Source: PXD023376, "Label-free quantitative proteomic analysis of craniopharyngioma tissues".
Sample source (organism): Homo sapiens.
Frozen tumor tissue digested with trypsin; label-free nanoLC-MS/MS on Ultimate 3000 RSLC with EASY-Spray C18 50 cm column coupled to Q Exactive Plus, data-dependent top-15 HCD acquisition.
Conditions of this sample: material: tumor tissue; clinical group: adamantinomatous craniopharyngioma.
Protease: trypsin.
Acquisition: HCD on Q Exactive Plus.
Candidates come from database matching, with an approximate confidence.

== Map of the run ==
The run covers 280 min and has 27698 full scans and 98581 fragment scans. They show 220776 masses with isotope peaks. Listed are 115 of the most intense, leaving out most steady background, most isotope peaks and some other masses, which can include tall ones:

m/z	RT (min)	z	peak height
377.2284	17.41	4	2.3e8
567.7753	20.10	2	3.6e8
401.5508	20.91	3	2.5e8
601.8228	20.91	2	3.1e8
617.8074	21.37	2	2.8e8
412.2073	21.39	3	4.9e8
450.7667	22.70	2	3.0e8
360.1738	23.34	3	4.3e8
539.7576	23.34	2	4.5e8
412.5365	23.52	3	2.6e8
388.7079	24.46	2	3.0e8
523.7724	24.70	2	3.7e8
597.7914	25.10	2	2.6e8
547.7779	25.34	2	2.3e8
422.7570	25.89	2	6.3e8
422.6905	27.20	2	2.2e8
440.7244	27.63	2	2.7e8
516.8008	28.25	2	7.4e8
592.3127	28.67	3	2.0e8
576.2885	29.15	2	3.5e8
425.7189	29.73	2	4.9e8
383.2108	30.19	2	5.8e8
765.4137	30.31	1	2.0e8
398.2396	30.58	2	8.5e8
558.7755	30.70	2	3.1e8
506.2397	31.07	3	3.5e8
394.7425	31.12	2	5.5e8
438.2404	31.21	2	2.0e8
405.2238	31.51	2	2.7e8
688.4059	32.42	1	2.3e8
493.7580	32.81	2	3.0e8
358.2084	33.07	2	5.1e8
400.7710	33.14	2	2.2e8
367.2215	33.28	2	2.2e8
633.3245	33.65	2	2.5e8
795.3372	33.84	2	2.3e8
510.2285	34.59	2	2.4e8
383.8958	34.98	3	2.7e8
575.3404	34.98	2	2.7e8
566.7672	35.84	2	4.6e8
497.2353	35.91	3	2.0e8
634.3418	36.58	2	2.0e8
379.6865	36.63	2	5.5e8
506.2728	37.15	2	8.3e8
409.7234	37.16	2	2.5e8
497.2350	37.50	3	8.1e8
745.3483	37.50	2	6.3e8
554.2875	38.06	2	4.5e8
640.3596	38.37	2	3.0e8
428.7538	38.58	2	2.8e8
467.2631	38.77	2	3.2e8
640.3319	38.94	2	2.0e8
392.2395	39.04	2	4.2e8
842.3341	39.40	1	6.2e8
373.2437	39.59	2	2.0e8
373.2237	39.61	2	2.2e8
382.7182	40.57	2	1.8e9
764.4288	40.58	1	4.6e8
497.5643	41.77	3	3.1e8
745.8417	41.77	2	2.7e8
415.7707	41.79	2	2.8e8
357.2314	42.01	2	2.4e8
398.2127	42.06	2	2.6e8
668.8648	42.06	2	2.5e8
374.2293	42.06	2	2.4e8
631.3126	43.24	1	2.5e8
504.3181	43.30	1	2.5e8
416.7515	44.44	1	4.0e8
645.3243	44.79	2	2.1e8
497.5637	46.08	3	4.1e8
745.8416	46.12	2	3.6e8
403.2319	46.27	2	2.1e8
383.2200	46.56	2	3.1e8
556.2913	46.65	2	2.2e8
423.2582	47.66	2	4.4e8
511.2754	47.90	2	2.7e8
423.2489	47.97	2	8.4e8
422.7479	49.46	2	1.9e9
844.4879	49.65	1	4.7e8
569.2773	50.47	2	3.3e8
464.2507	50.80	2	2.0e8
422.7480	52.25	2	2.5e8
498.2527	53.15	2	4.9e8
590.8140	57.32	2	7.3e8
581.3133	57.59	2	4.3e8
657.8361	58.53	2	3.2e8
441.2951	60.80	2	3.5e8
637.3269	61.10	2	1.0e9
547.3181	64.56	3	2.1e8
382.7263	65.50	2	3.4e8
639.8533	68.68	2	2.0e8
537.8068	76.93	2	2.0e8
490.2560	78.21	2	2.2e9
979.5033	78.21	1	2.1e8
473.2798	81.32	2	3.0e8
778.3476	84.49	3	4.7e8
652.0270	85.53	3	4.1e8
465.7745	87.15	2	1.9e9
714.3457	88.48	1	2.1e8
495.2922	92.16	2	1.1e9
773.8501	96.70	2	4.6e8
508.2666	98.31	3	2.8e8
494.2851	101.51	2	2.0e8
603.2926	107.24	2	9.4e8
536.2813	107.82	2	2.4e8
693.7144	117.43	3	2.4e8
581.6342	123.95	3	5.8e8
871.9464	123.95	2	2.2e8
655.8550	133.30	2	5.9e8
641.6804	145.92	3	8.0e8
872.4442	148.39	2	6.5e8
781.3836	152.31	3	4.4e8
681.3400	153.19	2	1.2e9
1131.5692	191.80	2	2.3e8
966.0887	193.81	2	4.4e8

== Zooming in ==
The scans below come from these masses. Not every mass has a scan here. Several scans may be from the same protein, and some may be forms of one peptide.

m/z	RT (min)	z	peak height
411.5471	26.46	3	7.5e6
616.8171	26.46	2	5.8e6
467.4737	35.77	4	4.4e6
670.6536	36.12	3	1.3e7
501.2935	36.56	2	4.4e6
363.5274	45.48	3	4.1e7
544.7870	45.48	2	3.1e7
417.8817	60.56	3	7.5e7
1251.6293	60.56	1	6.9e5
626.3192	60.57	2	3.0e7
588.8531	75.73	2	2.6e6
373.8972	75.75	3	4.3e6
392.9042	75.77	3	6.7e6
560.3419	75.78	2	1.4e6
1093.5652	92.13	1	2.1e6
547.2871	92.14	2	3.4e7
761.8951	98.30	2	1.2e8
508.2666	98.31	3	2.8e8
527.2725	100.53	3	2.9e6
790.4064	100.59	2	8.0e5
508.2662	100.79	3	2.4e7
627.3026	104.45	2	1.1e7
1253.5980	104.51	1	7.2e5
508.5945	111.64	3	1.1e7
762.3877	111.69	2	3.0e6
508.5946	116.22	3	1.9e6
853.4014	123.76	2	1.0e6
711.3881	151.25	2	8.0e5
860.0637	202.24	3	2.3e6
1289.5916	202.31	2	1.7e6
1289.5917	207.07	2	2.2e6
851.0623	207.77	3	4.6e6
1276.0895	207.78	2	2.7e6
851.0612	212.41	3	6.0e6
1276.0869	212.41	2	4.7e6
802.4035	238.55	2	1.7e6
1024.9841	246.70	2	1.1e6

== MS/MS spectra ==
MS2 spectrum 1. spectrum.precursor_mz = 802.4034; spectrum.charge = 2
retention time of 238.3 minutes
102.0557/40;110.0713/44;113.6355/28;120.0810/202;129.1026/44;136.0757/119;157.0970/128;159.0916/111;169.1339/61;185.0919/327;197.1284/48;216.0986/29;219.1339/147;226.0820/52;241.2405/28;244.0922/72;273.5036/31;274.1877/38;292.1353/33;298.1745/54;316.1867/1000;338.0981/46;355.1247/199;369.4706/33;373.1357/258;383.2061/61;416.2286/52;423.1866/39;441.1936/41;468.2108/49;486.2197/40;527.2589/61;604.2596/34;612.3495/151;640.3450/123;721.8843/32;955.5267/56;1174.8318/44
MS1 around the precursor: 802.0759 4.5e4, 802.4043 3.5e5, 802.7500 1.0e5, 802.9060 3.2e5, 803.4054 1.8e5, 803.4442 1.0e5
Peak assignments: 102.0557 a1, 136.0757 imm Y, 157.0970 int(PS-CO), 159.0916 imm W, 169.1339 int(PV-CO), 185.0919 int(PS), 197.1284 int(PV), 216.0986 a2, 219.1339 y2, 226.0820 b2-H2O, 244.0922 b2, 298.1745 y3-H2O, 316.1867 y3, 355.1247 b3-H2O, 373.1357 b3, 383.2061 int(PVW), 468.2108 b4-H2O, 486.2197 b4, 527.2589 int(PVWSG), 640.3450 int(PVWSGL), 955.5267 y9
Potential peptides: {"ENEIYPVWSGLPSL": 0.90}
From: Prolactin (PRL, P01236)

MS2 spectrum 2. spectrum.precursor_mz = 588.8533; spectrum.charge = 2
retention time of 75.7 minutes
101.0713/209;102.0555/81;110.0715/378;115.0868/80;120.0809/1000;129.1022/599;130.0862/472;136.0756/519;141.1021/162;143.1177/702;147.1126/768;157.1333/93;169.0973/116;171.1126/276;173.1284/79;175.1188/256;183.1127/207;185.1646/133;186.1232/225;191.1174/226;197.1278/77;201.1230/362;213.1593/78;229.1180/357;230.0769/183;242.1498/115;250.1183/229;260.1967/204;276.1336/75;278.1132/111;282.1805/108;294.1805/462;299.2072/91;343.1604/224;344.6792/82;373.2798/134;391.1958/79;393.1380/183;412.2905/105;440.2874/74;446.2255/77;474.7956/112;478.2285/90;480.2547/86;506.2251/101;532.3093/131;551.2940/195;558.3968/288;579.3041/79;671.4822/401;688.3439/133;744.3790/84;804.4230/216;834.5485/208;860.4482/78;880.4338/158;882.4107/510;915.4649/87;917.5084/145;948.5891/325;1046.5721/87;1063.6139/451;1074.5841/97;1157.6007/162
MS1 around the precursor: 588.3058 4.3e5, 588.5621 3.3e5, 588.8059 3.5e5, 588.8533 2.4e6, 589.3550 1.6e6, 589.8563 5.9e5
Peak assignments: 129.1022 y1-H2O, 130.0862 y1-NH3, 136.0756 imm Y, 147.1126 y1, 201.1230 a2, 229.1180 b2, 260.1967 y2, 343.1604 b3, 373.2798 y3, 391.1958 int(NYL), 393.1380 int(DNY), 412.2905 int(LK[+57.0215]L), 474.7956 y7²⁺, 478.2285 a4, 506.2251 b4, 532.3093 y8²⁺, 558.3968 y4, 671.4822 y5, 804.4230 b6, 834.5485 y6, 917.5084 b7, 948.5891 y7, 1063.6139 y8
Potential peptides: {"IDNYLK[+57.0215]LLK": 0.90}
From: Prolactin (PRL, P01236)

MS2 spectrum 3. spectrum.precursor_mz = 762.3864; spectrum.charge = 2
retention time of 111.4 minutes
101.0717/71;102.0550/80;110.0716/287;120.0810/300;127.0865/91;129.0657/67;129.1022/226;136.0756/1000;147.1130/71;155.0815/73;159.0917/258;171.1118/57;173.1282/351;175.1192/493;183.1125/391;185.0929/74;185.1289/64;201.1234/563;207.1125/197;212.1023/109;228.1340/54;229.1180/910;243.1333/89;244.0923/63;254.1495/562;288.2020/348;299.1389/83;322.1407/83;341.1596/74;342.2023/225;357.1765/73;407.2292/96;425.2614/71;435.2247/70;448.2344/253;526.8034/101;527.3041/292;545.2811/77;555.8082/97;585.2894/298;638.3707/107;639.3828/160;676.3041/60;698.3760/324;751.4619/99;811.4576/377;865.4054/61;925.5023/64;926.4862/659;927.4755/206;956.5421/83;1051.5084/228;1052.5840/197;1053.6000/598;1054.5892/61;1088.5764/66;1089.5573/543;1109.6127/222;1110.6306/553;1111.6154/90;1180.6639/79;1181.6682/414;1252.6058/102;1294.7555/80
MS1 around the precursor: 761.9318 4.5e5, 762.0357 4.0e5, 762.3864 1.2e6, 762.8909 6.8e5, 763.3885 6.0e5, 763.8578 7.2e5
Peak assignments: 110.0716 imm H, 136.0756 imm Y, 173.1282 a2, 175.1192 y1, 183.1125 b2-H2O, 201.1234 b2, 229.1180 int(N[+0.9840]L), 254.1495 b3-H2O, 288.2020 y2, 322.1407 int(SAY), 342.2023 int(N[+0.9840]LL), 407.2292 a4, 435.2247 b4, 448.2344 y3, 545.2811 y8²⁺, 585.2894 y4, 698.3760 y5, 811.4576 y6, 926.4862 y7, 1089.5573 y8, 1252.6058 y9
Potential peptides: {"LSAYYN[+0.9840]LLHC[+57.0215]LR": 0.99}
From: Prolactin (PRL, P01236)

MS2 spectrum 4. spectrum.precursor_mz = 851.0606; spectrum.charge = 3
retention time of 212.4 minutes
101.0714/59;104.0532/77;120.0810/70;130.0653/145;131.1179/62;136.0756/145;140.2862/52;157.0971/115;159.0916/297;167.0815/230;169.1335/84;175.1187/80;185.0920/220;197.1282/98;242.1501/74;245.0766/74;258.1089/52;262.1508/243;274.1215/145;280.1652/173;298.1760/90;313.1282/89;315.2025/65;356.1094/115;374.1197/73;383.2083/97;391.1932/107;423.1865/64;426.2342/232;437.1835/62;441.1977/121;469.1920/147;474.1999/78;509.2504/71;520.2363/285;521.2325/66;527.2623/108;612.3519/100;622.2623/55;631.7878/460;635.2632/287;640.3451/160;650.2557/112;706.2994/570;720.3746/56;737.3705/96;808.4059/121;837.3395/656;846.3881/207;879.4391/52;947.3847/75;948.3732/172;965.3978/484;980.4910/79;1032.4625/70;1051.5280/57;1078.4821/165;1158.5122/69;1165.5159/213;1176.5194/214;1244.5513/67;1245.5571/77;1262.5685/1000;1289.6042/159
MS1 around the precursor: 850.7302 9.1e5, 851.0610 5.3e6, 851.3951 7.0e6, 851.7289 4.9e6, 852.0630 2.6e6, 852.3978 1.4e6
Peak assignments: 101.0714 imm Q, 104.0532 imm M, 136.0756 imm Y, 157.0971 int(PS-CO), 159.0916 imm W, 167.0815 int(PS-H2O), 169.1335 int(PV-CO), 175.1187 y1, 185.0920 int(PS), 197.1282 int(PV), 242.1501 int(LQ), 245.0766 b2, 262.1508 y2, 280.1652 int(LPS-H2O), 298.1760 int(LPS), 356.1094 b3-H2O, 374.1197 b3, 383.2083 int(PVW), 391.1932 y3, 426.2342 int(PSLQ), 469.1920 b4-H2O, 474.1999 y8-H2O²⁺, 520.2363 y4, 527.2623 int(PVWSG), 631.7878 y11²⁺, 635.2632 y5, 640.3451 int(PVWSGL), 706.2994 y6, 837.3395 y7, 846.3881 b7, 947.3847 y8-H2O, 948.3732 y8-NH3, 965.3978 y8, 1032.4625 b8, 1078.4821 y9, 1158.5122 b10-H2O, 1165.5159 y10, 1176.5194 b10, 1244.5513 y11-H2O, 1245.5571 y11-H2O isotope, 1262.5685 y11, 1289.6042 b11
Potential peptides: {"EN[+0.9840]EIYPVWSGLPSLQMADEESR": 0.98}
From: Prolactin (PRL, P01236)

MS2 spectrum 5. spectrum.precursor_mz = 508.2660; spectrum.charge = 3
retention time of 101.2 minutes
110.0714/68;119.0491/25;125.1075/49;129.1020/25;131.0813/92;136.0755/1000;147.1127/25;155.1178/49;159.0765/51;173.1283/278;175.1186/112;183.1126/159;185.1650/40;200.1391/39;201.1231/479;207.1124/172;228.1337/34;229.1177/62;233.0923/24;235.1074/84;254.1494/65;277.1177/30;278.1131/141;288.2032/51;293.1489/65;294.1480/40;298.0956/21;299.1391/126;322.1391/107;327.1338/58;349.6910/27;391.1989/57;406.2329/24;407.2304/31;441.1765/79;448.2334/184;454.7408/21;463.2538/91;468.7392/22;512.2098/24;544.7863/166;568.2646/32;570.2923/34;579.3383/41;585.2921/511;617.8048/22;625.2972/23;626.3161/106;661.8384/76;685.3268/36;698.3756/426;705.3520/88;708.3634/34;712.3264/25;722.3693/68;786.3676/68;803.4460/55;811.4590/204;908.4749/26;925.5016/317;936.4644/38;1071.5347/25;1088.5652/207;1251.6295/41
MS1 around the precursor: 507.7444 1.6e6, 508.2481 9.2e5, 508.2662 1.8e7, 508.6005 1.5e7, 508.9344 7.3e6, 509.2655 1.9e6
Compared with scan 3, the neutral mass is about 0.98 Da lighter. Recurring here: scan 3's b2, y1, y2, y3, y4, y5 and y6. Shifted by that mass, divided by the ion's charge: scan 3's y7 to 925.5016, y8 to 1088.5652, y8²⁺ to 544.7863, y9 to 1251.6295.
Peak assignments: 110.0714 imm H, 131.0813 int(SA-CO), 136.0755 imm Y, 159.0765 int(SA), 173.1283 a2, 175.1186 y1, 183.1126 b2-H2O, 200.1391 int(NL-CO), 201.1231 b2, 207.1124 int(AY-CO), 228.1337 int(NL), 235.1074 int(AY), 254.1494 b3-H2O, 278.1131 int(YN), 288.2032 y2, 293.1489 y4²⁺, 298.0956 int(HC[+57.0215]), 299.1391 int(YY-CO), 322.1391 int(SAY), 327.1338 int(YY), 349.6910 y5²⁺, 391.1989 int(YNL), 406.2329 y6²⁺, 441.1765 int(YYN), 448.2334 y3, 454.7408 y7-NH3²⁺, 463.2538 y7²⁺, 512.2098 int(AYYN), 544.7863 y8²⁺, 568.2646 y4-NH3, 585.2921 y4, 617.8048 y9-NH3²⁺, 626.3161 y9²⁺, 661.8384 y10²⁺, 698.3756 y5, 705.3520 y11²⁺, 712.3264 b6, 811.4590 y6, 908.4749 y7-NH3, 925.5016 y7, 1071.5347 y8-NH3, 1088.5652 y8, 1251.6295 y9
Potential peptides: {"LSAYYNLLHC[+57.0215]LR": 0.99}
From: Prolactin (PRL, P01236)

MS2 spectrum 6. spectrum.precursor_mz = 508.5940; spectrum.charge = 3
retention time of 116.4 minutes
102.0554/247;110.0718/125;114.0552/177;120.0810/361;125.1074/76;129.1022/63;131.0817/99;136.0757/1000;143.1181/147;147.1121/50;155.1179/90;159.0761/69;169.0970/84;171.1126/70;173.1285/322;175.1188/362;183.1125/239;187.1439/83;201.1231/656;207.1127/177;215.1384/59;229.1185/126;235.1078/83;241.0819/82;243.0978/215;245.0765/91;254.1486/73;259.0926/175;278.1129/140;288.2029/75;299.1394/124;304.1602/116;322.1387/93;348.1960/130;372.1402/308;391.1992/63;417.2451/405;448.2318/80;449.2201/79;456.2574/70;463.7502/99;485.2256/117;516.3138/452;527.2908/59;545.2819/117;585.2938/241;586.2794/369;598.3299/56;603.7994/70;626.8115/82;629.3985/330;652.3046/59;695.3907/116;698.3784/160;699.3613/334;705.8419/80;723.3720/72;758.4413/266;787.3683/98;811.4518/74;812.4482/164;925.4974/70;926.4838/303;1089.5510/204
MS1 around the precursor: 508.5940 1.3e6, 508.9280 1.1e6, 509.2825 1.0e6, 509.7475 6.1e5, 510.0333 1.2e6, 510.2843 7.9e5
The same neutral mass as scan 3, in a different charge state, but 5 min later. Shared peaks include that scan's y2, y3, y4, y5, y6, y7, y8 and y8²⁺.
Peak assignments: 110.0718 imm H, 136.0757 imm Y, 173.1285 a2, 175.1188 y1, 183.1125 b2-H2O, 201.1231 b2, 254.1486 b3-H2O, 288.2029 y2, 322.1387 int(SAY), 448.2318 y3, 463.7502 y7²⁺, 545.2819 y8²⁺, 585.2938 y4, 626.8115 y9²⁺, 698.3784 y5, 705.8419 y11²⁺, 811.4518 y6, 926.4838 y7, 1089.5510 y8
Potential peptides: {"LSAYYN[+0.9840]LLHC[+57.0215]LR": 0.75}
From: Prolactin (PRL, P01236), if the peptide is right

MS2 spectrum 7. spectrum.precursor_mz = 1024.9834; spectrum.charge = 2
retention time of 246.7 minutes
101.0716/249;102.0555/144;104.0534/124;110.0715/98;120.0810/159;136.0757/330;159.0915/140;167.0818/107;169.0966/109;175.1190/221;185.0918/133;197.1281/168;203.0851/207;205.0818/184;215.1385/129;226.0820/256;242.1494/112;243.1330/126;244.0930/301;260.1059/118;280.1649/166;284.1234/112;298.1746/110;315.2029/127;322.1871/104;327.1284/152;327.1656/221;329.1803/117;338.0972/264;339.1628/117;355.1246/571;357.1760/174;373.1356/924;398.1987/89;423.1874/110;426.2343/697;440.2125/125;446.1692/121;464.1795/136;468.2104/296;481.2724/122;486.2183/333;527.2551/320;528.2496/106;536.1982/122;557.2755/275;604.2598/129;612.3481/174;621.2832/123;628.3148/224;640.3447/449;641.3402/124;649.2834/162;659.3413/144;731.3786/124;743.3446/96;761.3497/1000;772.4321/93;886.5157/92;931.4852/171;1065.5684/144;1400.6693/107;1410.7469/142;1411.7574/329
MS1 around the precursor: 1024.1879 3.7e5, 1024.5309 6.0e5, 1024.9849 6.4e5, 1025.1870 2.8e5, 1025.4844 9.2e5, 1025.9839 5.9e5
Relative to scan 1, the neutral mass is about 445.16 Da heavier. The peaks in common include that scan's b2, b3 and b4. Moved by the same mass: that scan's y3 to 761.3497 (y7 here).
Peak assignments: 101.0716 imm Q, 102.0555 a1, 104.0534 imm M, 136.0757 imm Y, 159.0915 imm W, 205.0818 y2, 226.0820 b2-H2O, 244.0930 b2, 280.1649 int(LPS-H2O), 298.1746 int(LPS), 329.1803 int(SLQ), 355.1246 b3-H2O, 357.1760 int(NEI), 373.1356 b3, 426.2343 int(PSLQ), 446.1692 y4-H2O, 464.1795 y4, 468.2104 b4-H2O, 486.2183 b4, 557.2755 int(PSLQM), 621.2832 a5, 628.3148 int(PSLQMA), 640.3447 int(PVWSGL), 649.2834 b5, 743.3446 y7-H2O, 761.3497 y7
Potential peptides: {"ENEIYPVWSGLPSLQMAD": 0.90}
From: Prolactin (PRL, P01236)

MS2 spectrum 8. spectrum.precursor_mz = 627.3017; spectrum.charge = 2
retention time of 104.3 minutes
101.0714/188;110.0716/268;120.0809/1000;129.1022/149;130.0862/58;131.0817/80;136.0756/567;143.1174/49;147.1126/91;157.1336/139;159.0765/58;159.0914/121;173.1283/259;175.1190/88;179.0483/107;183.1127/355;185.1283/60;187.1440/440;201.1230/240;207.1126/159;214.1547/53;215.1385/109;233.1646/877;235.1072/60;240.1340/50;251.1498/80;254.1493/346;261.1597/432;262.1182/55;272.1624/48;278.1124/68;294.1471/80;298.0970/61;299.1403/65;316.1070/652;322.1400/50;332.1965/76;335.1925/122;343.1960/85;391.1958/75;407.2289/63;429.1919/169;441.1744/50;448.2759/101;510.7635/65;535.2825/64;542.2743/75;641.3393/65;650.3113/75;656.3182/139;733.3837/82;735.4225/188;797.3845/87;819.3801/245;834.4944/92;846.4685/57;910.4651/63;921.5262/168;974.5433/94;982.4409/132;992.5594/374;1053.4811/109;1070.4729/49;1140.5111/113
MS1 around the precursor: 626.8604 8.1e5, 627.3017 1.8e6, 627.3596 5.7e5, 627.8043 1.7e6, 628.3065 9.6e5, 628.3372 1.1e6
Against scan 5, this peptide measures about 269.19 Da lighter. Shared peaks include scan 5's b2. Moved by the same mass: scan 5's y3 to 179.0483 (y1 here), y4 to 316.1070 (y2 here), y5 to 429.1919 (y3 here), y6 to 542.2743 (y4 here), y7 to 656.3182 (y5 here).
Peak assignments: 110.0716 imm H, 136.0756 imm Y, 173.1283 a2, 179.0483 y1, 183.1127 b2-H2O, 201.1230 b2, 254.1493 b3-H2O, 272.1624 b3, 298.0970 y2-H2O, 316.1070 y2, 322.1400 int(SAY), 391.1958 int(YNL), 429.1919 y3, 441.1744 int(YYN), 542.2743 y4, 656.3182 y5, 819.3801 y6, 982.4409 y7, 1053.4811 y8, 1140.5111 y9
Potential peptides: {"LSAYYNLLHC[+57.0215]": 0.99}
From: Prolactin (PRL, P01236)

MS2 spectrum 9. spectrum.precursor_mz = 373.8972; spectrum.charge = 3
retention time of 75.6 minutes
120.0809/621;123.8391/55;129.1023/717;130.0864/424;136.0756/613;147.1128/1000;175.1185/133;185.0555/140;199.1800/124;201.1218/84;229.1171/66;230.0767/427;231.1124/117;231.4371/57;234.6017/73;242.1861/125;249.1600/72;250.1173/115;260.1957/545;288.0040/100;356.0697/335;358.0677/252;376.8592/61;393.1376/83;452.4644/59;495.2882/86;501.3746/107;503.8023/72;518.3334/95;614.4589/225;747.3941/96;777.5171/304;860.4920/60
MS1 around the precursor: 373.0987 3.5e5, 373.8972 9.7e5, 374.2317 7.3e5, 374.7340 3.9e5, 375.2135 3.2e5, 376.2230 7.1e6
Relative to scan 2, this peptide measures about 57.02 Da lighter. Shared peaks include scan 2's b2, y1 and y2. Shifted by that mass: that scan's b6 to 747.3941, b7 to 860.4920, y4 to 501.3746, y5 to 614.4589, y6 to 777.5171.
Peak assignments: 129.1023 y1-H2O, 130.0864 y1-NH3, 136.0756 imm Y, 147.1128 y1, 201.1218 a2, 229.1171 b2, 230.0767 int(DN), 242.1861 y2-H2O, 260.1957 y2, 393.1376 int(DNY), 495.2882 y8-NH3²⁺, 501.3746 y4, 503.8023 y8²⁺, 518.3334 int(YLKL), 614.4589 y5, 747.3941 b6, 777.5171 y6, 860.4920 b7
Potential peptides: {"IDNYLKLLK": 0.99}
From: Prolactin (PRL, P01236)

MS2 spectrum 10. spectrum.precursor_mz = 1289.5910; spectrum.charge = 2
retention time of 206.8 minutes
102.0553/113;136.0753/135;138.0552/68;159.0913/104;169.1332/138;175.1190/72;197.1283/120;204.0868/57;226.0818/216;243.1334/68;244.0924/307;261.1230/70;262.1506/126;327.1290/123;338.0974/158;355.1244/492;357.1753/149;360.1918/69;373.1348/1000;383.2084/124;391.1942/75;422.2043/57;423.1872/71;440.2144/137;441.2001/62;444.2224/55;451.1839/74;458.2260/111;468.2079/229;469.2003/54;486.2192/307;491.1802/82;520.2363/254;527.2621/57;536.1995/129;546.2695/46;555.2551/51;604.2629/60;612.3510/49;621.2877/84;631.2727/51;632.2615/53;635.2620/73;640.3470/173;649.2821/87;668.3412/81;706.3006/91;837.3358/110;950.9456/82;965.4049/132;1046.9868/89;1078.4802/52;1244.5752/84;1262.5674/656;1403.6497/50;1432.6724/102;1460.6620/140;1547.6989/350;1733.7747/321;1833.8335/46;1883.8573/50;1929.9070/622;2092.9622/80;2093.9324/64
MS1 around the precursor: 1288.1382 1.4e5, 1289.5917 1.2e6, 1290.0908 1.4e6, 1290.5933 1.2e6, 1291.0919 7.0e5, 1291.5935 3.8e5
Compared with scan 4, this peptide measures about 27.01 Da heavier. Recurring here: that scan's y3, y4, y5, y6, y7, y8, y9 and y11.
Peak assignments: 102.0553 a1, 136.0753 imm Y, 159.0913 imm W, 169.1332 int(PV-CO), 175.1190 y1, 197.1283 int(PV), 226.0818 b2-H2O, 243.1334 int(EI), 244.0924 b2, 261.1230 int(YP), 262.1506 y2, 355.1244 b3-H2O, 357.1753 int(NEI), 360.1918 int(YPV), 373.1348 b3, 383.2084 int(PVW), 391.1942 y3, 458.2260 a4, 468.2079 b4-H2O, 486.2192 b4, 520.2363 y4, 546.2695 int(YPVW), 555.2551 int(PVWS[+27.9949]G), 621.2877 a5, 631.2727 b5-H2O, 632.2615 b5-NH3, 635.2620 y5, 649.2821 b5, 668.3412 int(PVWS[+27.9949]GL), 706.3006 y6, 837.3358 y7, 965.4049 y8, 1046.9868 y18²⁺, 1078.4802 y9, 1262.5674 y11, 1432.6724 y13, 1547.6989 y14, 1733.7747 y15, 1929.9070 y17, 2092.9622 y18
Potential peptides: {"ENEIYPVWS[+27.9949]GLPSLQMADEESR": 0.55}
From: Prolactin (PRL, P01236), if the peptide is right

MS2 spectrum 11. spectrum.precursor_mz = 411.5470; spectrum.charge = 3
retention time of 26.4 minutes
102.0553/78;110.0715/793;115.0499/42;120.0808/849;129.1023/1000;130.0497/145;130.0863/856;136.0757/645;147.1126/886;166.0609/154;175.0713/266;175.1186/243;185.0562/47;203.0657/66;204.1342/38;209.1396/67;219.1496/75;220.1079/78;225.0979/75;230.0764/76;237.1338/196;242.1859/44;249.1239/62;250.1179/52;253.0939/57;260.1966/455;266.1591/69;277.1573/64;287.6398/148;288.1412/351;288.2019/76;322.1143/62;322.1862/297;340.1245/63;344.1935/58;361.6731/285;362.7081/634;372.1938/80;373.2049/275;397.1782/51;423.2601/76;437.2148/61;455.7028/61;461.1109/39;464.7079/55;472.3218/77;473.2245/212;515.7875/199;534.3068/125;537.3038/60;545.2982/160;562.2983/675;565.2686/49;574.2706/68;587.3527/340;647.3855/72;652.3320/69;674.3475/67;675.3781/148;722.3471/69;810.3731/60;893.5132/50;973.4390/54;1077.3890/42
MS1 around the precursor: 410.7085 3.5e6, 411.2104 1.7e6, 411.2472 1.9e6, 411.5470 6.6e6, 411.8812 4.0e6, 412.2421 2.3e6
Peak assignments: 110.0715 imm H, 129.1023 y1-H2O, 130.0863 y1-NH3, 136.0757 imm Y, 147.1126 y1, 175.0713 a2, 185.0562 b2-H2O, 203.0657 b2, 242.1859 y2-H2O, 260.1966 y2, 322.1143 b3-H2O, 340.1245 b3, 344.1935 y8³⁺, 373.2049 y9³⁺, 397.1782 b7-NH3²⁺, 423.2601 y3, 515.7875 y8²⁺, 537.3038 y4, 652.3320 y5, 810.3731 b7, 893.5132 y7, 973.4390 b8
Potential peptides: {"DSHKIDNYLK": 0.99}
From: Prolactin (PRL, P01236)

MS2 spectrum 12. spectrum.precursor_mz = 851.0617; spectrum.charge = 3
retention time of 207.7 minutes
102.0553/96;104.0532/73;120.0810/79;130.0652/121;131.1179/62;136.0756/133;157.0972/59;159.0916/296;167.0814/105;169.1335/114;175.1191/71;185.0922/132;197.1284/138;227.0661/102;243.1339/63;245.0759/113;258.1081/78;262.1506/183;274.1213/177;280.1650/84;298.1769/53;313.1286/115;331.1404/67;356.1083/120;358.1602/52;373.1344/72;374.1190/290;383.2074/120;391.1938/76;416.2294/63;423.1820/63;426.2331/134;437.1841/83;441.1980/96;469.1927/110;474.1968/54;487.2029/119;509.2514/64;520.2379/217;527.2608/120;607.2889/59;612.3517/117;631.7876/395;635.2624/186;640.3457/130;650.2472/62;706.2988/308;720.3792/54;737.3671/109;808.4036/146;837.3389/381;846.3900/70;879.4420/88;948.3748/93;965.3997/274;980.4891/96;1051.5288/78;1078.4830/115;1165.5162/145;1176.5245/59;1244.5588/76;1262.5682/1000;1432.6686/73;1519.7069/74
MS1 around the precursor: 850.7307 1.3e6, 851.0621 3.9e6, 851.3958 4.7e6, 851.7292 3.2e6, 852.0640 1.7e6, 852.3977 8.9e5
The same precursor as scan 4, but 5 min earlier. Recurring here: scan 4's y5, y6, y7, y8, y9, y10, y11 and y11²⁺.
Peak assignments: 102.0553 a1, 104.0532 imm M, 136.0756 imm Y, 157.0972 int(PS-CO), 159.0916 imm W, 167.0814 int(PS-H2O), 169.1335 int(PV-CO), 175.1191 y1, 185.0922 int(PS), 197.1284 int(PV), 227.0661 b2-H2O, 243.1339 int(EI), 245.0759 b2, 262.1506 y2, 280.1650 int(LPS-H2O), 298.1769 int(LPS), 313.1286 int(WSG-H2O), 331.1404 int(WSG), 356.1083 b3-H2O, 358.1602 int(N[+0.9840]EI), 374.1190 b3, 383.2074 int(PVW), 391.1938 y3, 426.2331 int(PSLQ), 469.1927 b4-H2O, 474.1968 y8-H2O²⁺, 487.2029 b4, 520.2379 y4, 527.2608 int(PVWSG), 631.7876 y11²⁺, 635.2624 y5, 640.3457 int(PVWSGL), 706.2988 y6, 837.3389 y7, 846.3900 b7, 948.3748 y8-NH3, 965.3997 y8, 1078.4830 y9, 1165.5162 y10, 1176.5245 b10, 1244.5588 y11-H2O, 1262.5682 y11, 1432.6686 y13, 1519.7069 y14
Potential peptides: {"EN[+0.9840]EIYPVWSGLPSLQMADEESR": 0.95}
From: Prolactin (PRL, P01236)

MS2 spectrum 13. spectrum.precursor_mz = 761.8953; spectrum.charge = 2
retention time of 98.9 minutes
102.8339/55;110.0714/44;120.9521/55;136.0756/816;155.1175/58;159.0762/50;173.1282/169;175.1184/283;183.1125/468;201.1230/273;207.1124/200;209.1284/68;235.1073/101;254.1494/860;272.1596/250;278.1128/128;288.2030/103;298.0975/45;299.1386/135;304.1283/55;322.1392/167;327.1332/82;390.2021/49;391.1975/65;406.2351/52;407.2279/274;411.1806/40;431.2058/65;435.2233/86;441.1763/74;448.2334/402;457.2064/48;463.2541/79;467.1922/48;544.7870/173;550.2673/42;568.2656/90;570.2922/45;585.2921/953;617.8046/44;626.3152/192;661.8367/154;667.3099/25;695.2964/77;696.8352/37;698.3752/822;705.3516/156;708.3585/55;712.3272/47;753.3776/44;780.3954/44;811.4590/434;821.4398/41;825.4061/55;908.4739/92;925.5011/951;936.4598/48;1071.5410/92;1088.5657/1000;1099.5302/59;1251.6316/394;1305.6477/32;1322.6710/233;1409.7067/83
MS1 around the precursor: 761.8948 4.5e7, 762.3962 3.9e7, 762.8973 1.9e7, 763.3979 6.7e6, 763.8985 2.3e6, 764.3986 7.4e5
Same neutral mass as scan 5, at another charge, but 2 min earlier. Shared peaks include that scan's y7, y7²⁺, y8, y8²⁺, y9, y9²⁺, y10²⁺ and y11²⁺.
Peak assignments: 110.0714 imm H, 136.0756 imm Y, 159.0762 int(SA), 173.1282 a2, 175.1184 y1, 183.1125 b2-H2O, 201.1230 b2, 207.1124 int(AY-CO), 235.1073 int(AY), 254.1494 b3-H2O, 272.1596 b3, 278.1128 int(YN), 288.2030 y2, 298.0975 int(HC[+57.0215]), 299.1386 int(YY-CO), 304.1283 int(SAY-H2O), 322.1392 int(SAY), 327.1332 int(YY), 391.1975 int(YNL), 406.2351 y6²⁺, 407.2279 a4, 411.1806 int(LHC[+57.0215]), 431.2058 y3-NH3, 435.2233 b4, 441.1763 int(YYN), 448.2334 y3, 463.2541 y7²⁺, 544.7870 y8²⁺, 568.2656 y4-NH3, 585.2921 y4, 617.8046 y9-NH3²⁺, 626.3152 y9²⁺, 661.8367 y10²⁺, 695.2964 b6-NH3, 696.8352 y11-NH3²⁺, 698.3752 y5, 705.3516 y11²⁺, 712.3272 b6, 753.3776 precursor-NH3²⁺, 811.4590 y6, 825.4061 b7, 908.4739 y7-NH3, 925.5011 y7, 1071.5410 y8-NH3, 1088.5657 y8, 1251.6316 y9, 1305.6477 y10-NH3, 1322.6710 y10, 1409.7067 y11
Potential peptides: {"LSAYYNLLHC[+57.0215]LR": 0.99}
From: Prolactin (PRL, P01236)

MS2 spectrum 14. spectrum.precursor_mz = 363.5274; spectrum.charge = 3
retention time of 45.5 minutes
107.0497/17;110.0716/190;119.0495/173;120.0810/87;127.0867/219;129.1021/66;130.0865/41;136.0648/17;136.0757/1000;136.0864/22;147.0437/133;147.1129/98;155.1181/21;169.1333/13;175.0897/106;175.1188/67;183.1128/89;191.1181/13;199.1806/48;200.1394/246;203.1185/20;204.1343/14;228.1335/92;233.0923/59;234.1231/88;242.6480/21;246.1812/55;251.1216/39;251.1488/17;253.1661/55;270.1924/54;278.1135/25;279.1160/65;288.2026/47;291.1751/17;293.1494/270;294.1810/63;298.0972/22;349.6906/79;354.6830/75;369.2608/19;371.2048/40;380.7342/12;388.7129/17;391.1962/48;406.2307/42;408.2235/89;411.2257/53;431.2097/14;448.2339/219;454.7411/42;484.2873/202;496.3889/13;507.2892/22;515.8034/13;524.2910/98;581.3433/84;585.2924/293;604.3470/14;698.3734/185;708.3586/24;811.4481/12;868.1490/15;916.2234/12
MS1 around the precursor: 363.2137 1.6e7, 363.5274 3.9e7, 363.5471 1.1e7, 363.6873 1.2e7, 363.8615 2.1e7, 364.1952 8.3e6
Relative to scan 13, this peptide measures about 434.22 Da lighter. Shared peaks include scan 13's y1, y2, y3, y4, y5 and y6²⁺. Moved by the same mass: that scan's b6 to 278.1135 (b2 here), b7 to 391.1962 (b3 here).
Peak assignments: 110.0716 imm H, 136.0757 imm Y, 175.1188 y1, 200.1394 int(NL-CO), 228.1335 int(NL), 251.1488 int(LH), 270.1924 y2-H2O, 278.1135 b2, 288.2026 y2, 293.1494 y4²⁺, 298.0972 int(HC[+57.0215]), 349.6906 y5²⁺, 391.1962 b3, 406.2307 y6²⁺, 431.2097 y3-NH3, 448.2339 y3, 454.7411 y7-NH3²⁺, 585.2924 y4, 698.3734 y5
Potential peptides: {"YNLLHC[+57.0215]LR": 0.99}
From: Prolactin (PRL, P01236)

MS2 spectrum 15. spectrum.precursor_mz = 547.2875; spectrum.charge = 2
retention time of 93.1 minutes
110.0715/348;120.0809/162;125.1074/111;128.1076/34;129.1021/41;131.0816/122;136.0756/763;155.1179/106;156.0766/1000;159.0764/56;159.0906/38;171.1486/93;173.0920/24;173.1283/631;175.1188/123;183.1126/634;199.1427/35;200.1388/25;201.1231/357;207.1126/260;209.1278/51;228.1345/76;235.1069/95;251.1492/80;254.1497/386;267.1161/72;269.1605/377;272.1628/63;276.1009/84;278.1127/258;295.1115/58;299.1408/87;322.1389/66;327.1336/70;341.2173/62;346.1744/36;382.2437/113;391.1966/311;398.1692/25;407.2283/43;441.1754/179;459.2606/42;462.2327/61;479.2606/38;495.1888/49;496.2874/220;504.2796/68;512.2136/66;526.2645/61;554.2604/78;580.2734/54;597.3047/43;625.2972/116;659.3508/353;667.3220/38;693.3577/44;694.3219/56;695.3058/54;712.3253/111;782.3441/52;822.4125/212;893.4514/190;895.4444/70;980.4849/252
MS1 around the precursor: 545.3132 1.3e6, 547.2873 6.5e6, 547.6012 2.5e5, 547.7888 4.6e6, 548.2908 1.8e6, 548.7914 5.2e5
Compared with scan 8, the neutral mass is about 160.03 Da lighter. Shared peaks include scan 8's b2 and b3. Moved by the same mass: scan 8's y2 to 156.0766 (y1 here), y3 to 269.1605 (y2 here), y4 to 382.2437 (y3 here), y5 to 496.2874 (y4 here), y6 to 659.3508 (y5 here).
Peak assignments: 110.0715 imm H, 131.0816 int(SA-CO), 136.0756 imm Y, 156.0766 y1, 159.0764 int(SA), 173.1283 a2, 183.1126 b2-H2O, 200.1388 int(NL-CO), 201.1231 b2, 207.1126 int(AY-CO), 228.1345 int(NL), 235.1069 int(AY), 251.1492 y2-H2O, 254.1497 b3-H2O, 269.1605 y2, 272.1628 b3, 278.1127 int(YN), 299.1408 int(YY-CO), 322.1389 int(SAY), 327.1336 int(YY), 341.2173 int(NLL), 382.2437 y3, 391.1966 int(YNL), 398.1692 int(AYY), 441.1754 int(YYN), 479.2606 y4-NH3, 496.2874 y4, 504.2796 int(YNLL), 512.2136 int(AYYN), 554.2604 int(YYNL), 580.2734 b5-H2O, 659.3508 y5, 694.3219 b6-H2O, 695.3058 b6-NH3, 712.3253 b6, 822.4125 y6, 893.4514 y7, 980.4849 y8
Potential peptides: {"LSAYYNLLH": 0.99}
From: Prolactin (PRL, P01236)

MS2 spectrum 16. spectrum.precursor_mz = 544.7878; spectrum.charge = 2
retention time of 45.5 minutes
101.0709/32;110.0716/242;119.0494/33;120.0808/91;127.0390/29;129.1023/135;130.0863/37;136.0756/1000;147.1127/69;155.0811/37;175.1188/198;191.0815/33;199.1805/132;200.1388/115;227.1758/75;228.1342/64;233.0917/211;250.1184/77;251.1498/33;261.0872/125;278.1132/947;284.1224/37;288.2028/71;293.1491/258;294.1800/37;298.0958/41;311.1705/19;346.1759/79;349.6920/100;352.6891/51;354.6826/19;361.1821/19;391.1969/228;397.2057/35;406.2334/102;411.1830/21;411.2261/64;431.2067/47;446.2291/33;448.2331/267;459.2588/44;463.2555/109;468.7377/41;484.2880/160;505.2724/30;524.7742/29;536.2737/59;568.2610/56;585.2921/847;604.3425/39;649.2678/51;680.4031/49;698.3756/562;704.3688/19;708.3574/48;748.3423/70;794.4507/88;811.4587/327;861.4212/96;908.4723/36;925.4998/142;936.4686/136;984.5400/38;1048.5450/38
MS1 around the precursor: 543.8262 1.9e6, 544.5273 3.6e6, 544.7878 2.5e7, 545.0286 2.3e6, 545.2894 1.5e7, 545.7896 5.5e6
The same neutral mass as scan 14, in a different charge state and at about the same time. Recurring here: scan 14's y1, y2, y3, y4, y4²⁺, y5, y5²⁺ and y6²⁺.
Peak assignments: 110.0716 imm H, 136.0756 imm Y, 175.1188 y1, 199.1805 int(LL-CO), 200.1388 int(NL-CO), 227.1758 int(LL), 228.1342 int(NL), 250.1184 a2, 251.1498 int(LH), 261.0872 b2-NH3, 278.1132 b2, 288.2028 y2, 293.1491 y4²⁺, 298.0958 int(HC[+57.0215]), 349.6920 y5²⁺, 391.1969 b3, 406.2334 y6²⁺, 411.1830 int(LHC[+57.0215]), 431.2067 y3-NH3, 448.2331 y3, 463.2555 y7²⁺, 536.2737 precursor-NH3²⁺, 568.2610 y4-NH3, 585.2921 y4, 698.3756 y5, 811.4587 y6, 908.4723 y7-NH3, 925.4998 y7
Potential peptides: {"YNLLHC[+57.0215]LR": 0.99}
From: Prolactin (PRL, P01236)

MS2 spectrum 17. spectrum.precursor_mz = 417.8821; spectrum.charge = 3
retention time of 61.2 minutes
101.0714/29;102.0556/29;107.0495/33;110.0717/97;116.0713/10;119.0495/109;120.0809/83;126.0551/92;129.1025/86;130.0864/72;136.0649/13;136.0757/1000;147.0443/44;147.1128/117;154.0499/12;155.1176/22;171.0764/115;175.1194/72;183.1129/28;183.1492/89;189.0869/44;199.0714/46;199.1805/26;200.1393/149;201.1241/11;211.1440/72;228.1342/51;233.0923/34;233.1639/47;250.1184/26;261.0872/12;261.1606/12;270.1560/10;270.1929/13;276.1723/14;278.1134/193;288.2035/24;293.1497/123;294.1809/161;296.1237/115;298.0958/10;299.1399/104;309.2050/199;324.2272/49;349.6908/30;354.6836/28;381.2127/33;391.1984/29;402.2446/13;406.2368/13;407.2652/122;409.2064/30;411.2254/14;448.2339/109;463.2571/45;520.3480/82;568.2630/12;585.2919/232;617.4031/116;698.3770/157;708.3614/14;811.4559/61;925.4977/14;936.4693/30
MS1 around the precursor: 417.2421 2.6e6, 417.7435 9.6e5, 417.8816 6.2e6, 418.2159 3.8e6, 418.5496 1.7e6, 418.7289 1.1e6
Relative to scan 16, the neutral mass is about 163.06 Da heavier. Recurring here: that scan's y4, y4²⁺, y5, y5²⁺, y6, y6²⁺, y7 and y7²⁺.
Peak assignments: 110.0717 imm H, 136.0757 imm Y, 175.1194 y1, 200.1393 int(NL-CO), 228.1342 int(NL), 250.1184 int(YN-CO), 270.1929 y2-H2O, 278.1134 int(YN), 288.2035 y2, 293.1497 y4²⁺, 298.0958 int(HC[+57.0215]), 299.1399 a2, 349.6908 y5²⁺, 391.1984 int(YNL), 406.2368 y6²⁺, 448.2339 y3, 463.2571 y7²⁺, 568.2630 y4-NH3, 585.2919 y4, 698.3770 y5, 811.4559 y6, 925.4977 y7
Potential peptides: {"YYNLLHC[+57.0215]LR": 0.99}
From: Prolactin (PRL, P01236)

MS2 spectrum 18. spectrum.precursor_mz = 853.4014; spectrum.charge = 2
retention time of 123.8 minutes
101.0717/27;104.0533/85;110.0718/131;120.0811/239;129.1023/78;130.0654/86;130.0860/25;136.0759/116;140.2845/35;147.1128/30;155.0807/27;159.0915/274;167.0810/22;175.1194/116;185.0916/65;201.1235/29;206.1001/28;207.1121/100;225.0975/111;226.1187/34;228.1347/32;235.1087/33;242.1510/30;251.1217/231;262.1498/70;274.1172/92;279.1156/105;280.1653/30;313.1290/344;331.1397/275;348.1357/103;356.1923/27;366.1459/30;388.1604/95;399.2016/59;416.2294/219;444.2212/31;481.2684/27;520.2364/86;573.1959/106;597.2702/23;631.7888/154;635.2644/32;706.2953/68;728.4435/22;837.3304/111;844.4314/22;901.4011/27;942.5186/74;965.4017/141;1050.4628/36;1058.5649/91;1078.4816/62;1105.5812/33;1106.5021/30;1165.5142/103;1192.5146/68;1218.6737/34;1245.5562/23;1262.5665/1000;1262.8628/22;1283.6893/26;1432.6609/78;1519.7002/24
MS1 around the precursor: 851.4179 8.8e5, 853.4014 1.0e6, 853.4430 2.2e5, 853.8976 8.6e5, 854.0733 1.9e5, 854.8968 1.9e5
Against scan 4, the neutral mass is about 845.37 Da lighter. Recurring here: scan 4's y5, y6, y7, y8, y9, y10, y11 and y11²⁺. Shifted by that mass: that scan's b10 to 331.1397 (b3 here), b11 to 444.2212 (b4 here).
Peak assignments: 101.0717 imm Q, 104.0533 imm M, 159.0915 imm W, 167.0810 int(PS-H2O), 175.1194 y1, 185.0916 int(PS), 201.1235 int(SL), 242.1510 int(LQ), 262.1498 y2, 274.1172 b2, 313.1290 b3-H2O, 331.1397 b3, 416.2294 a4, 444.2212 b4, 520.2364 y4, 631.7888 y11²⁺, 635.2644 y5, 706.2953 y6, 837.3304 y7, 965.4017 y8, 1078.4816 y9, 1165.5142 y10, 1245.5562 y11-NH3, 1262.5665 y11, 1432.6609 y13, 1519.7002 y14
Potential peptides: {"WSGLPSLQMADEESR": 0.99}
From: Prolactin (PRL, P01236)

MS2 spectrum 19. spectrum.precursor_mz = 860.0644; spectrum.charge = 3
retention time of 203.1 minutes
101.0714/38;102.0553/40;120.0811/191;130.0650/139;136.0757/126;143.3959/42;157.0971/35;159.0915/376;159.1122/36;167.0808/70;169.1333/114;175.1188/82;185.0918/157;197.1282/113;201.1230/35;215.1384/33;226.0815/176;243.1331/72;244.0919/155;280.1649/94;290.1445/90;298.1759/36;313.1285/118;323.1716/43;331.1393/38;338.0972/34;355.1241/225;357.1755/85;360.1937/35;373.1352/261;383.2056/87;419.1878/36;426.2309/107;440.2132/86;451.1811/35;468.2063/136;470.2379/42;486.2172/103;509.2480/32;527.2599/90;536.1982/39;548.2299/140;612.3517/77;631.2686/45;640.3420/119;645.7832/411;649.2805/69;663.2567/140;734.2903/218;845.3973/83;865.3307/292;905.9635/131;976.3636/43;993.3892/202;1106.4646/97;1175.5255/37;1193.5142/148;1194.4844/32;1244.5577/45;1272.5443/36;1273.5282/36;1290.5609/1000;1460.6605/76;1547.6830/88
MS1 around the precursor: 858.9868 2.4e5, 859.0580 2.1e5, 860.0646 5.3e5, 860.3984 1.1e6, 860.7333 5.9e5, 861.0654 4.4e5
Compared with scan 7, this peptide measures about 529.22 Da heavier. The peaks in common include scan 7's b2, b3, b4 and b5. Moved by the same mass: that scan's y2 to 734.2903 (y6 here), y4 to 993.3892 (y8 here), y7 to 1290.5609 (y11 here).
Peak assignments: 101.0714 imm Q, 102.0553 a1, 136.0757 imm Y, 157.0971 int(PS-CO), 159.0915 imm W, 167.0808 int(PS-H2O), 169.1333 int(PV-CO), 175.1188 y1, 185.0918 int(PS), 197.1282 int(PV), 201.1230 int(SL), 215.1384 int(EI-CO), 226.0815 b2-H2O, 243.1331 int(EI), 244.0919 b2, 280.1649 int(LPS-H2O), 290.1445 y2, 298.1759 int(LPS), 313.1285 int(WSG-H2O), 331.1393 int(WSG), 355.1241 b3-H2O, 357.1755 int(NEI), 373.1352 b3, 383.2056 int(PVW), 419.1878 y3, 426.2309 int(PSLQ), 468.2063 b4-H2O, 470.2379 int(PVWS), 486.2172 b4, 527.2599 int(PVWSG), 548.2299 y4, 631.2686 b5-H2O, 640.3420 int(PVWSGL), 645.7832 y11²⁺, 649.2805 b5, 663.2567 y5, 734.2903 y6, 845.3973 b7, 865.3307 y7, 976.3636 y8-NH3, 993.3892 y8, 1106.4646 y9, 1175.5255 b10, 1193.5142 y10, 1272.5443 y11-H2O, 1273.5282 y11-NH3, 1290.5609 y11, 1460.6605 y13, 1547.6830 y14
Potential peptides: {"ENEIYPVWSGLPSLQMADEES[+27.9949]R": 0.90}
From: Prolactin (PRL, P01236)

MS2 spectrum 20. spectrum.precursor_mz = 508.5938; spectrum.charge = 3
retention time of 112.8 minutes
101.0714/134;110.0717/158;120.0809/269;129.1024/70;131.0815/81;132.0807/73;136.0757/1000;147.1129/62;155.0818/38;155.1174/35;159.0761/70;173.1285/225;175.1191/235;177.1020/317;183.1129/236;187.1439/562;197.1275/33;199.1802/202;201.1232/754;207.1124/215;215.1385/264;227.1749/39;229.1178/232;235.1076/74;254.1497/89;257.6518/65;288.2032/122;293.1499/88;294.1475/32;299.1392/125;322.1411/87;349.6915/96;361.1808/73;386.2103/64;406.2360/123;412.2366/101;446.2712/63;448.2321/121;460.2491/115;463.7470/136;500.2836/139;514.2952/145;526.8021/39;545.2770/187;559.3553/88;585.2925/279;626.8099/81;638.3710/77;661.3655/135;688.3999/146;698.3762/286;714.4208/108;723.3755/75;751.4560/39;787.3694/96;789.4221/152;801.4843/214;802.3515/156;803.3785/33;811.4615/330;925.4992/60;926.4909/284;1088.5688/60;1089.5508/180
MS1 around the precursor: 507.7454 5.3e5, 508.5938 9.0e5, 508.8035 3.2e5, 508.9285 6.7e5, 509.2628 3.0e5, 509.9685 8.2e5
The same neutral mass as scan 3, at another charge. Recurring here: scan 3's y2, y3, y4, y5, y6, y7, y8 and y8²⁺.
Peak assignments: 110.0717 imm H, 131.0815 int(SA-CO), 136.0757 imm Y, 159.0761 int(SA), 173.1285 a2, 175.1191 y1, 183.1129 b2-H2O, 199.1802 int(LL-CO), 201.1232 b2, 207.1124 int(AY-CO), 227.1749 int(LL), 229.1178 int(N[+0.9840]L), 235.1076 int(AY), 254.1497 b3-H2O, 288.2032 y2, 293.1499 y4²⁺, 322.1411 int(SAY), 349.6915 y5²⁺, 406.2360 y6²⁺, 448.2321 y3, 463.7470 y7²⁺, 545.2770 y8²⁺, 585.2925 y4, 626.8099 y9²⁺, 698.3762 y5, 811.4615 y6, 926.4909 y7, 1089.5508 y8
Potential peptides: {"LSAYYN[+0.9840]LLHC[+57.0215]LR": 0.99}
From: Prolactin (PRL, P01236)

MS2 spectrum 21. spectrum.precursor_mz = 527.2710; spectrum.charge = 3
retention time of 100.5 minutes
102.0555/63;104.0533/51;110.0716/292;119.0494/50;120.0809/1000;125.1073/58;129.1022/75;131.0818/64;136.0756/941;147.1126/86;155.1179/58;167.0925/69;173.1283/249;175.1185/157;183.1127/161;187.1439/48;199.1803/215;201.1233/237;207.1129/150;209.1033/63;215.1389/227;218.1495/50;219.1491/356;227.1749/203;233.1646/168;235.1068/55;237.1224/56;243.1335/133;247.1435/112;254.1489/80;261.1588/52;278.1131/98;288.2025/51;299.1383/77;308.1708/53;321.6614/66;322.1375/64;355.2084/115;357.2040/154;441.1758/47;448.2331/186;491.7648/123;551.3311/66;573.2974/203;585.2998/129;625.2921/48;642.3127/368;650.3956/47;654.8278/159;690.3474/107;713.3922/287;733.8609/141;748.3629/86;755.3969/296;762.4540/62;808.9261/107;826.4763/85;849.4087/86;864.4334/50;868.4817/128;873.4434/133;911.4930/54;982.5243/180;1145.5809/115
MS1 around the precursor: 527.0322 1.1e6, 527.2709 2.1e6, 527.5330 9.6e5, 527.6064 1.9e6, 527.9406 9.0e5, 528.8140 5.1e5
Relative to scan 5, the neutral mass is about 57.01 Da heavier. Shared peaks include that scan's b2, y1, y2 and y3. Moved by the same mass, divided by the ion's charge: that scan's y4 to 642.3127, y4²⁺ to 321.6614, y5 to 755.3969, y6 to 868.4817, y7 to 982.5243.
Peak assignments: 110.0716 imm H, 136.0756 imm Y, 173.1283 a2, 175.1185 y1, 183.1127 b2-H2O, 199.1803 int(LL-CO), 201.1233 b2, 207.1129 int(AY-CO), 227.1749 int(LL), 235.1068 int(AY), 254.1489 b3-H2O, 278.1131 int(YN), 288.2025 y2, 308.1708 int(LH[+57.0215]), 321.6614 y4²⁺, 322.1375 int(SAY), 441.1758 int(YYN), 448.2331 y3, 491.7648 y7²⁺, 573.2974 y8²⁺, 625.2921 y4-NH3, 642.3127 y4, 654.8278 y9²⁺, 690.3474 y10²⁺, 733.8609 y11²⁺, 755.3969 y5, 868.4817 y6, 982.5243 y7, 1145.5809 y8
Potential peptides: {"LSAYYNLLH[+57.0215]C[+57.0215]LR": 0.90}
From: Prolactin (PRL, P01236)

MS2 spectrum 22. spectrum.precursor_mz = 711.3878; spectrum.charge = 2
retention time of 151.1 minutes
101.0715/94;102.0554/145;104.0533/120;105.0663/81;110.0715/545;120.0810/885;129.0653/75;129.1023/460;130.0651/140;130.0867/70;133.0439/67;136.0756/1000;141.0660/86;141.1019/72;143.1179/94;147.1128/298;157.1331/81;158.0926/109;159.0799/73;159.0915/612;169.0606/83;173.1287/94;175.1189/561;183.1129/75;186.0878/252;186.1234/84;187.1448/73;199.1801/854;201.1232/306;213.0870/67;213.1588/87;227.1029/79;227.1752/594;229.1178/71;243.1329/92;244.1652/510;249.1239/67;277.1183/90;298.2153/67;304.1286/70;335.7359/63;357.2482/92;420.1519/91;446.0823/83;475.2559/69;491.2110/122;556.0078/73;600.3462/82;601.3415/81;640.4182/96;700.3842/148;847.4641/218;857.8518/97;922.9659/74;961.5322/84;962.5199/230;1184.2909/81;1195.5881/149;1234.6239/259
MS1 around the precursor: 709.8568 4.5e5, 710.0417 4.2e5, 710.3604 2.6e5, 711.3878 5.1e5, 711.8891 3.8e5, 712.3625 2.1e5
Peak assignments: 102.0554 imm E, 120.0810 imm F, 129.1023 y1-H2O, 130.0867 y1-NH3, 136.0756 imm Y, 147.1128 y1, 158.0926 int(AN-CO), 186.0878 int(AN), 199.1801 a2, 201.1232 int(EV-CO), 227.1752 b2, 229.1178 int(EV), 244.1652 y2, 249.1239 int(FE-CO), 277.1183 int(FE), 298.2153 b3, 357.2482 y3, 491.2110 int(FEVD), 700.3842 y6, 847.4641 y7, 1195.5881 y10
Potential peptides: {"LLANYFEVDIPK": 0.99}
From: Protein argonaute-1 (AGO1, Q9UL18)

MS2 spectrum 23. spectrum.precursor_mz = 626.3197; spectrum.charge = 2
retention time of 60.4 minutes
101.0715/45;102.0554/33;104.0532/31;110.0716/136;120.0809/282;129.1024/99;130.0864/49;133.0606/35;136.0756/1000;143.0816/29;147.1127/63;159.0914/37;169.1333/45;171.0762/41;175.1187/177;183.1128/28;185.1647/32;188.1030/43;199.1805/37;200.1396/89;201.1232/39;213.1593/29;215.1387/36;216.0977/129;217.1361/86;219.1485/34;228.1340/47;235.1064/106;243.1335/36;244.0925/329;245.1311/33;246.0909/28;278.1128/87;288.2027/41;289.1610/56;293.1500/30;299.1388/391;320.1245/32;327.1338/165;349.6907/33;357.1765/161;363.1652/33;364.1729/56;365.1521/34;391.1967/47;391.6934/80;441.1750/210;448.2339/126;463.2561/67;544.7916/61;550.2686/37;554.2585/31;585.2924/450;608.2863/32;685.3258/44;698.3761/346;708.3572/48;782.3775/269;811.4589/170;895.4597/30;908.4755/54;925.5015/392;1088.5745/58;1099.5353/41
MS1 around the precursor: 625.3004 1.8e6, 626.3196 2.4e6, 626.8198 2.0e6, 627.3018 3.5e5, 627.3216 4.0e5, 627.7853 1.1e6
Same neutral mass as scan 17, in a different charge state. Shared peaks include scan 17's y3, y4, y4²⁺, y5, y5²⁺, y6, y7 and y7²⁺.
Peak assignments: 110.0716 imm H, 136.0756 imm Y, 175.1187 y1, 200.1396 int(NL-CO), 228.1340 int(NL), 278.1128 int(YN), 288.2027 y2, 293.1500 y4²⁺, 299.1388 a2, 327.1338 b2, 349.6907 y5²⁺, 391.1967 int(YNL), 441.1750 b3, 448.2339 y3, 463.2561 y7²⁺, 544.7916 y8²⁺, 554.2585 b4, 585.2924 y4, 698.3761 y5, 811.4589 y6, 908.4755 y7-NH3, 925.5015 y7, 1088.5745 y8
Potential peptides: {"YYNLLHC[+57.0215]LR": 0.99}
From: Prolactin (PRL, P01236)

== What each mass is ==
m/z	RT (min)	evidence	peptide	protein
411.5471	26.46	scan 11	DSHKIDNYLK	PRL
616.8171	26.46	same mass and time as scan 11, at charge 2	DSHKIDNYLK	PRL
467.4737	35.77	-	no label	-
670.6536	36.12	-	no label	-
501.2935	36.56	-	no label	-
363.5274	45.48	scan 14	YNLLHC[+57.0215]LR	PRL
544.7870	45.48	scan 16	YNLLHC[+57.0215]LR	PRL
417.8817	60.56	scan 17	YYNLLHC[+57.0215]LR	PRL
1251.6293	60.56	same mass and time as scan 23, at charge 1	YYNLLHC[+57.0215]LR	PRL
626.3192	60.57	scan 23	YYNLLHC[+57.0215]LR	PRL
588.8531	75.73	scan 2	IDNYLK[+57.0215]LLK	PRL
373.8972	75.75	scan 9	IDNYLKLLK	PRL
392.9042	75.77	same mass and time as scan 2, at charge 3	IDNYLK[+57.0215]LLK	PRL
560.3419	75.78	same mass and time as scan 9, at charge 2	IDNYLKLLK	PRL
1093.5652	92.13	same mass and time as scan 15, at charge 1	LSAYYNLLH	PRL
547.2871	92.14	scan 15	LSAYYNLLH	PRL
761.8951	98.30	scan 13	LSAYYNLLHC[+57.0215]LR	PRL
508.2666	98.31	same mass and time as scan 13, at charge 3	LSAYYNLLHC[+57.0215]LR	PRL
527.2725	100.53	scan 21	LSAYYNLLH[+57.0215]C[+57.0215]LR	PRL
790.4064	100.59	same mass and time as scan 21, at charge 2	LSAYYNLLH[+57.0215]C[+57.0215]LR	PRL
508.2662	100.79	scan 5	LSAYYNLLHC[+57.0215]LR	PRL
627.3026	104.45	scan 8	LSAYYNLLHC[+57.0215]	PRL
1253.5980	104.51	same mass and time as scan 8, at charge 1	LSAYYNLLHC[+57.0215]	PRL
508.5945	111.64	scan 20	LSAYYN[+0.9840]LLHC[+57.0215]LR	PRL
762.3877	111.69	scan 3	LSAYYN[+0.9840]LLHC[+57.0215]LR	PRL
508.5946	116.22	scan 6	LSAYYN[+0.9840]LLHC[+57.0215]LR (uncertain)	PRL, if the peptide is right
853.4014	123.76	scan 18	WSGLPSLQMADEESR	PRL
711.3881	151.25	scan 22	LLANYFEVDIPK	AGO1
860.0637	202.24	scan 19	ENEIYPVWSGLPSLQMADEES[+27.9949]R	PRL
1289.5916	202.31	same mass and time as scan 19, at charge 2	ENEIYPVWSGLPSLQMADEES[+27.9949]R	PRL
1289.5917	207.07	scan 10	ENEIYPVWS[+27.9949]GLPSLQMADEESR (uncertain)	PRL, if the peptide is right
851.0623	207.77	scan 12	EN[+0.9840]EIYPVWSGLPSLQMADEESR	PRL
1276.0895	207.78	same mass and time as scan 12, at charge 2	EN[+0.9840]EIYPVWSGLPSLQMADEESR	PRL
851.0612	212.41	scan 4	EN[+0.9840]EIYPVWSGLPSLQMADEESR	PRL
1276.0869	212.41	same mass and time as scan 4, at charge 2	EN[+0.9840]EIYPVWSGLPSLQMADEESR	PRL
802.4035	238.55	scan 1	ENEIYPVWSGLPSL	PRL
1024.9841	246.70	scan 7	ENEIYPVWSGLPSLQMAD	PRL

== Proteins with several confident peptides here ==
- Scans 1, 2, 3, 4, 5, 7, 8, 9, 11, 12, 13, 14, 15, 16, 17, 18, 19, 20, 21 and 23: 11 peptides of Prolactin (PRL, P01236). These scans cover residues 171-204 and 206-218 of its 227 residues. Scans 6 and 10 may belong here too.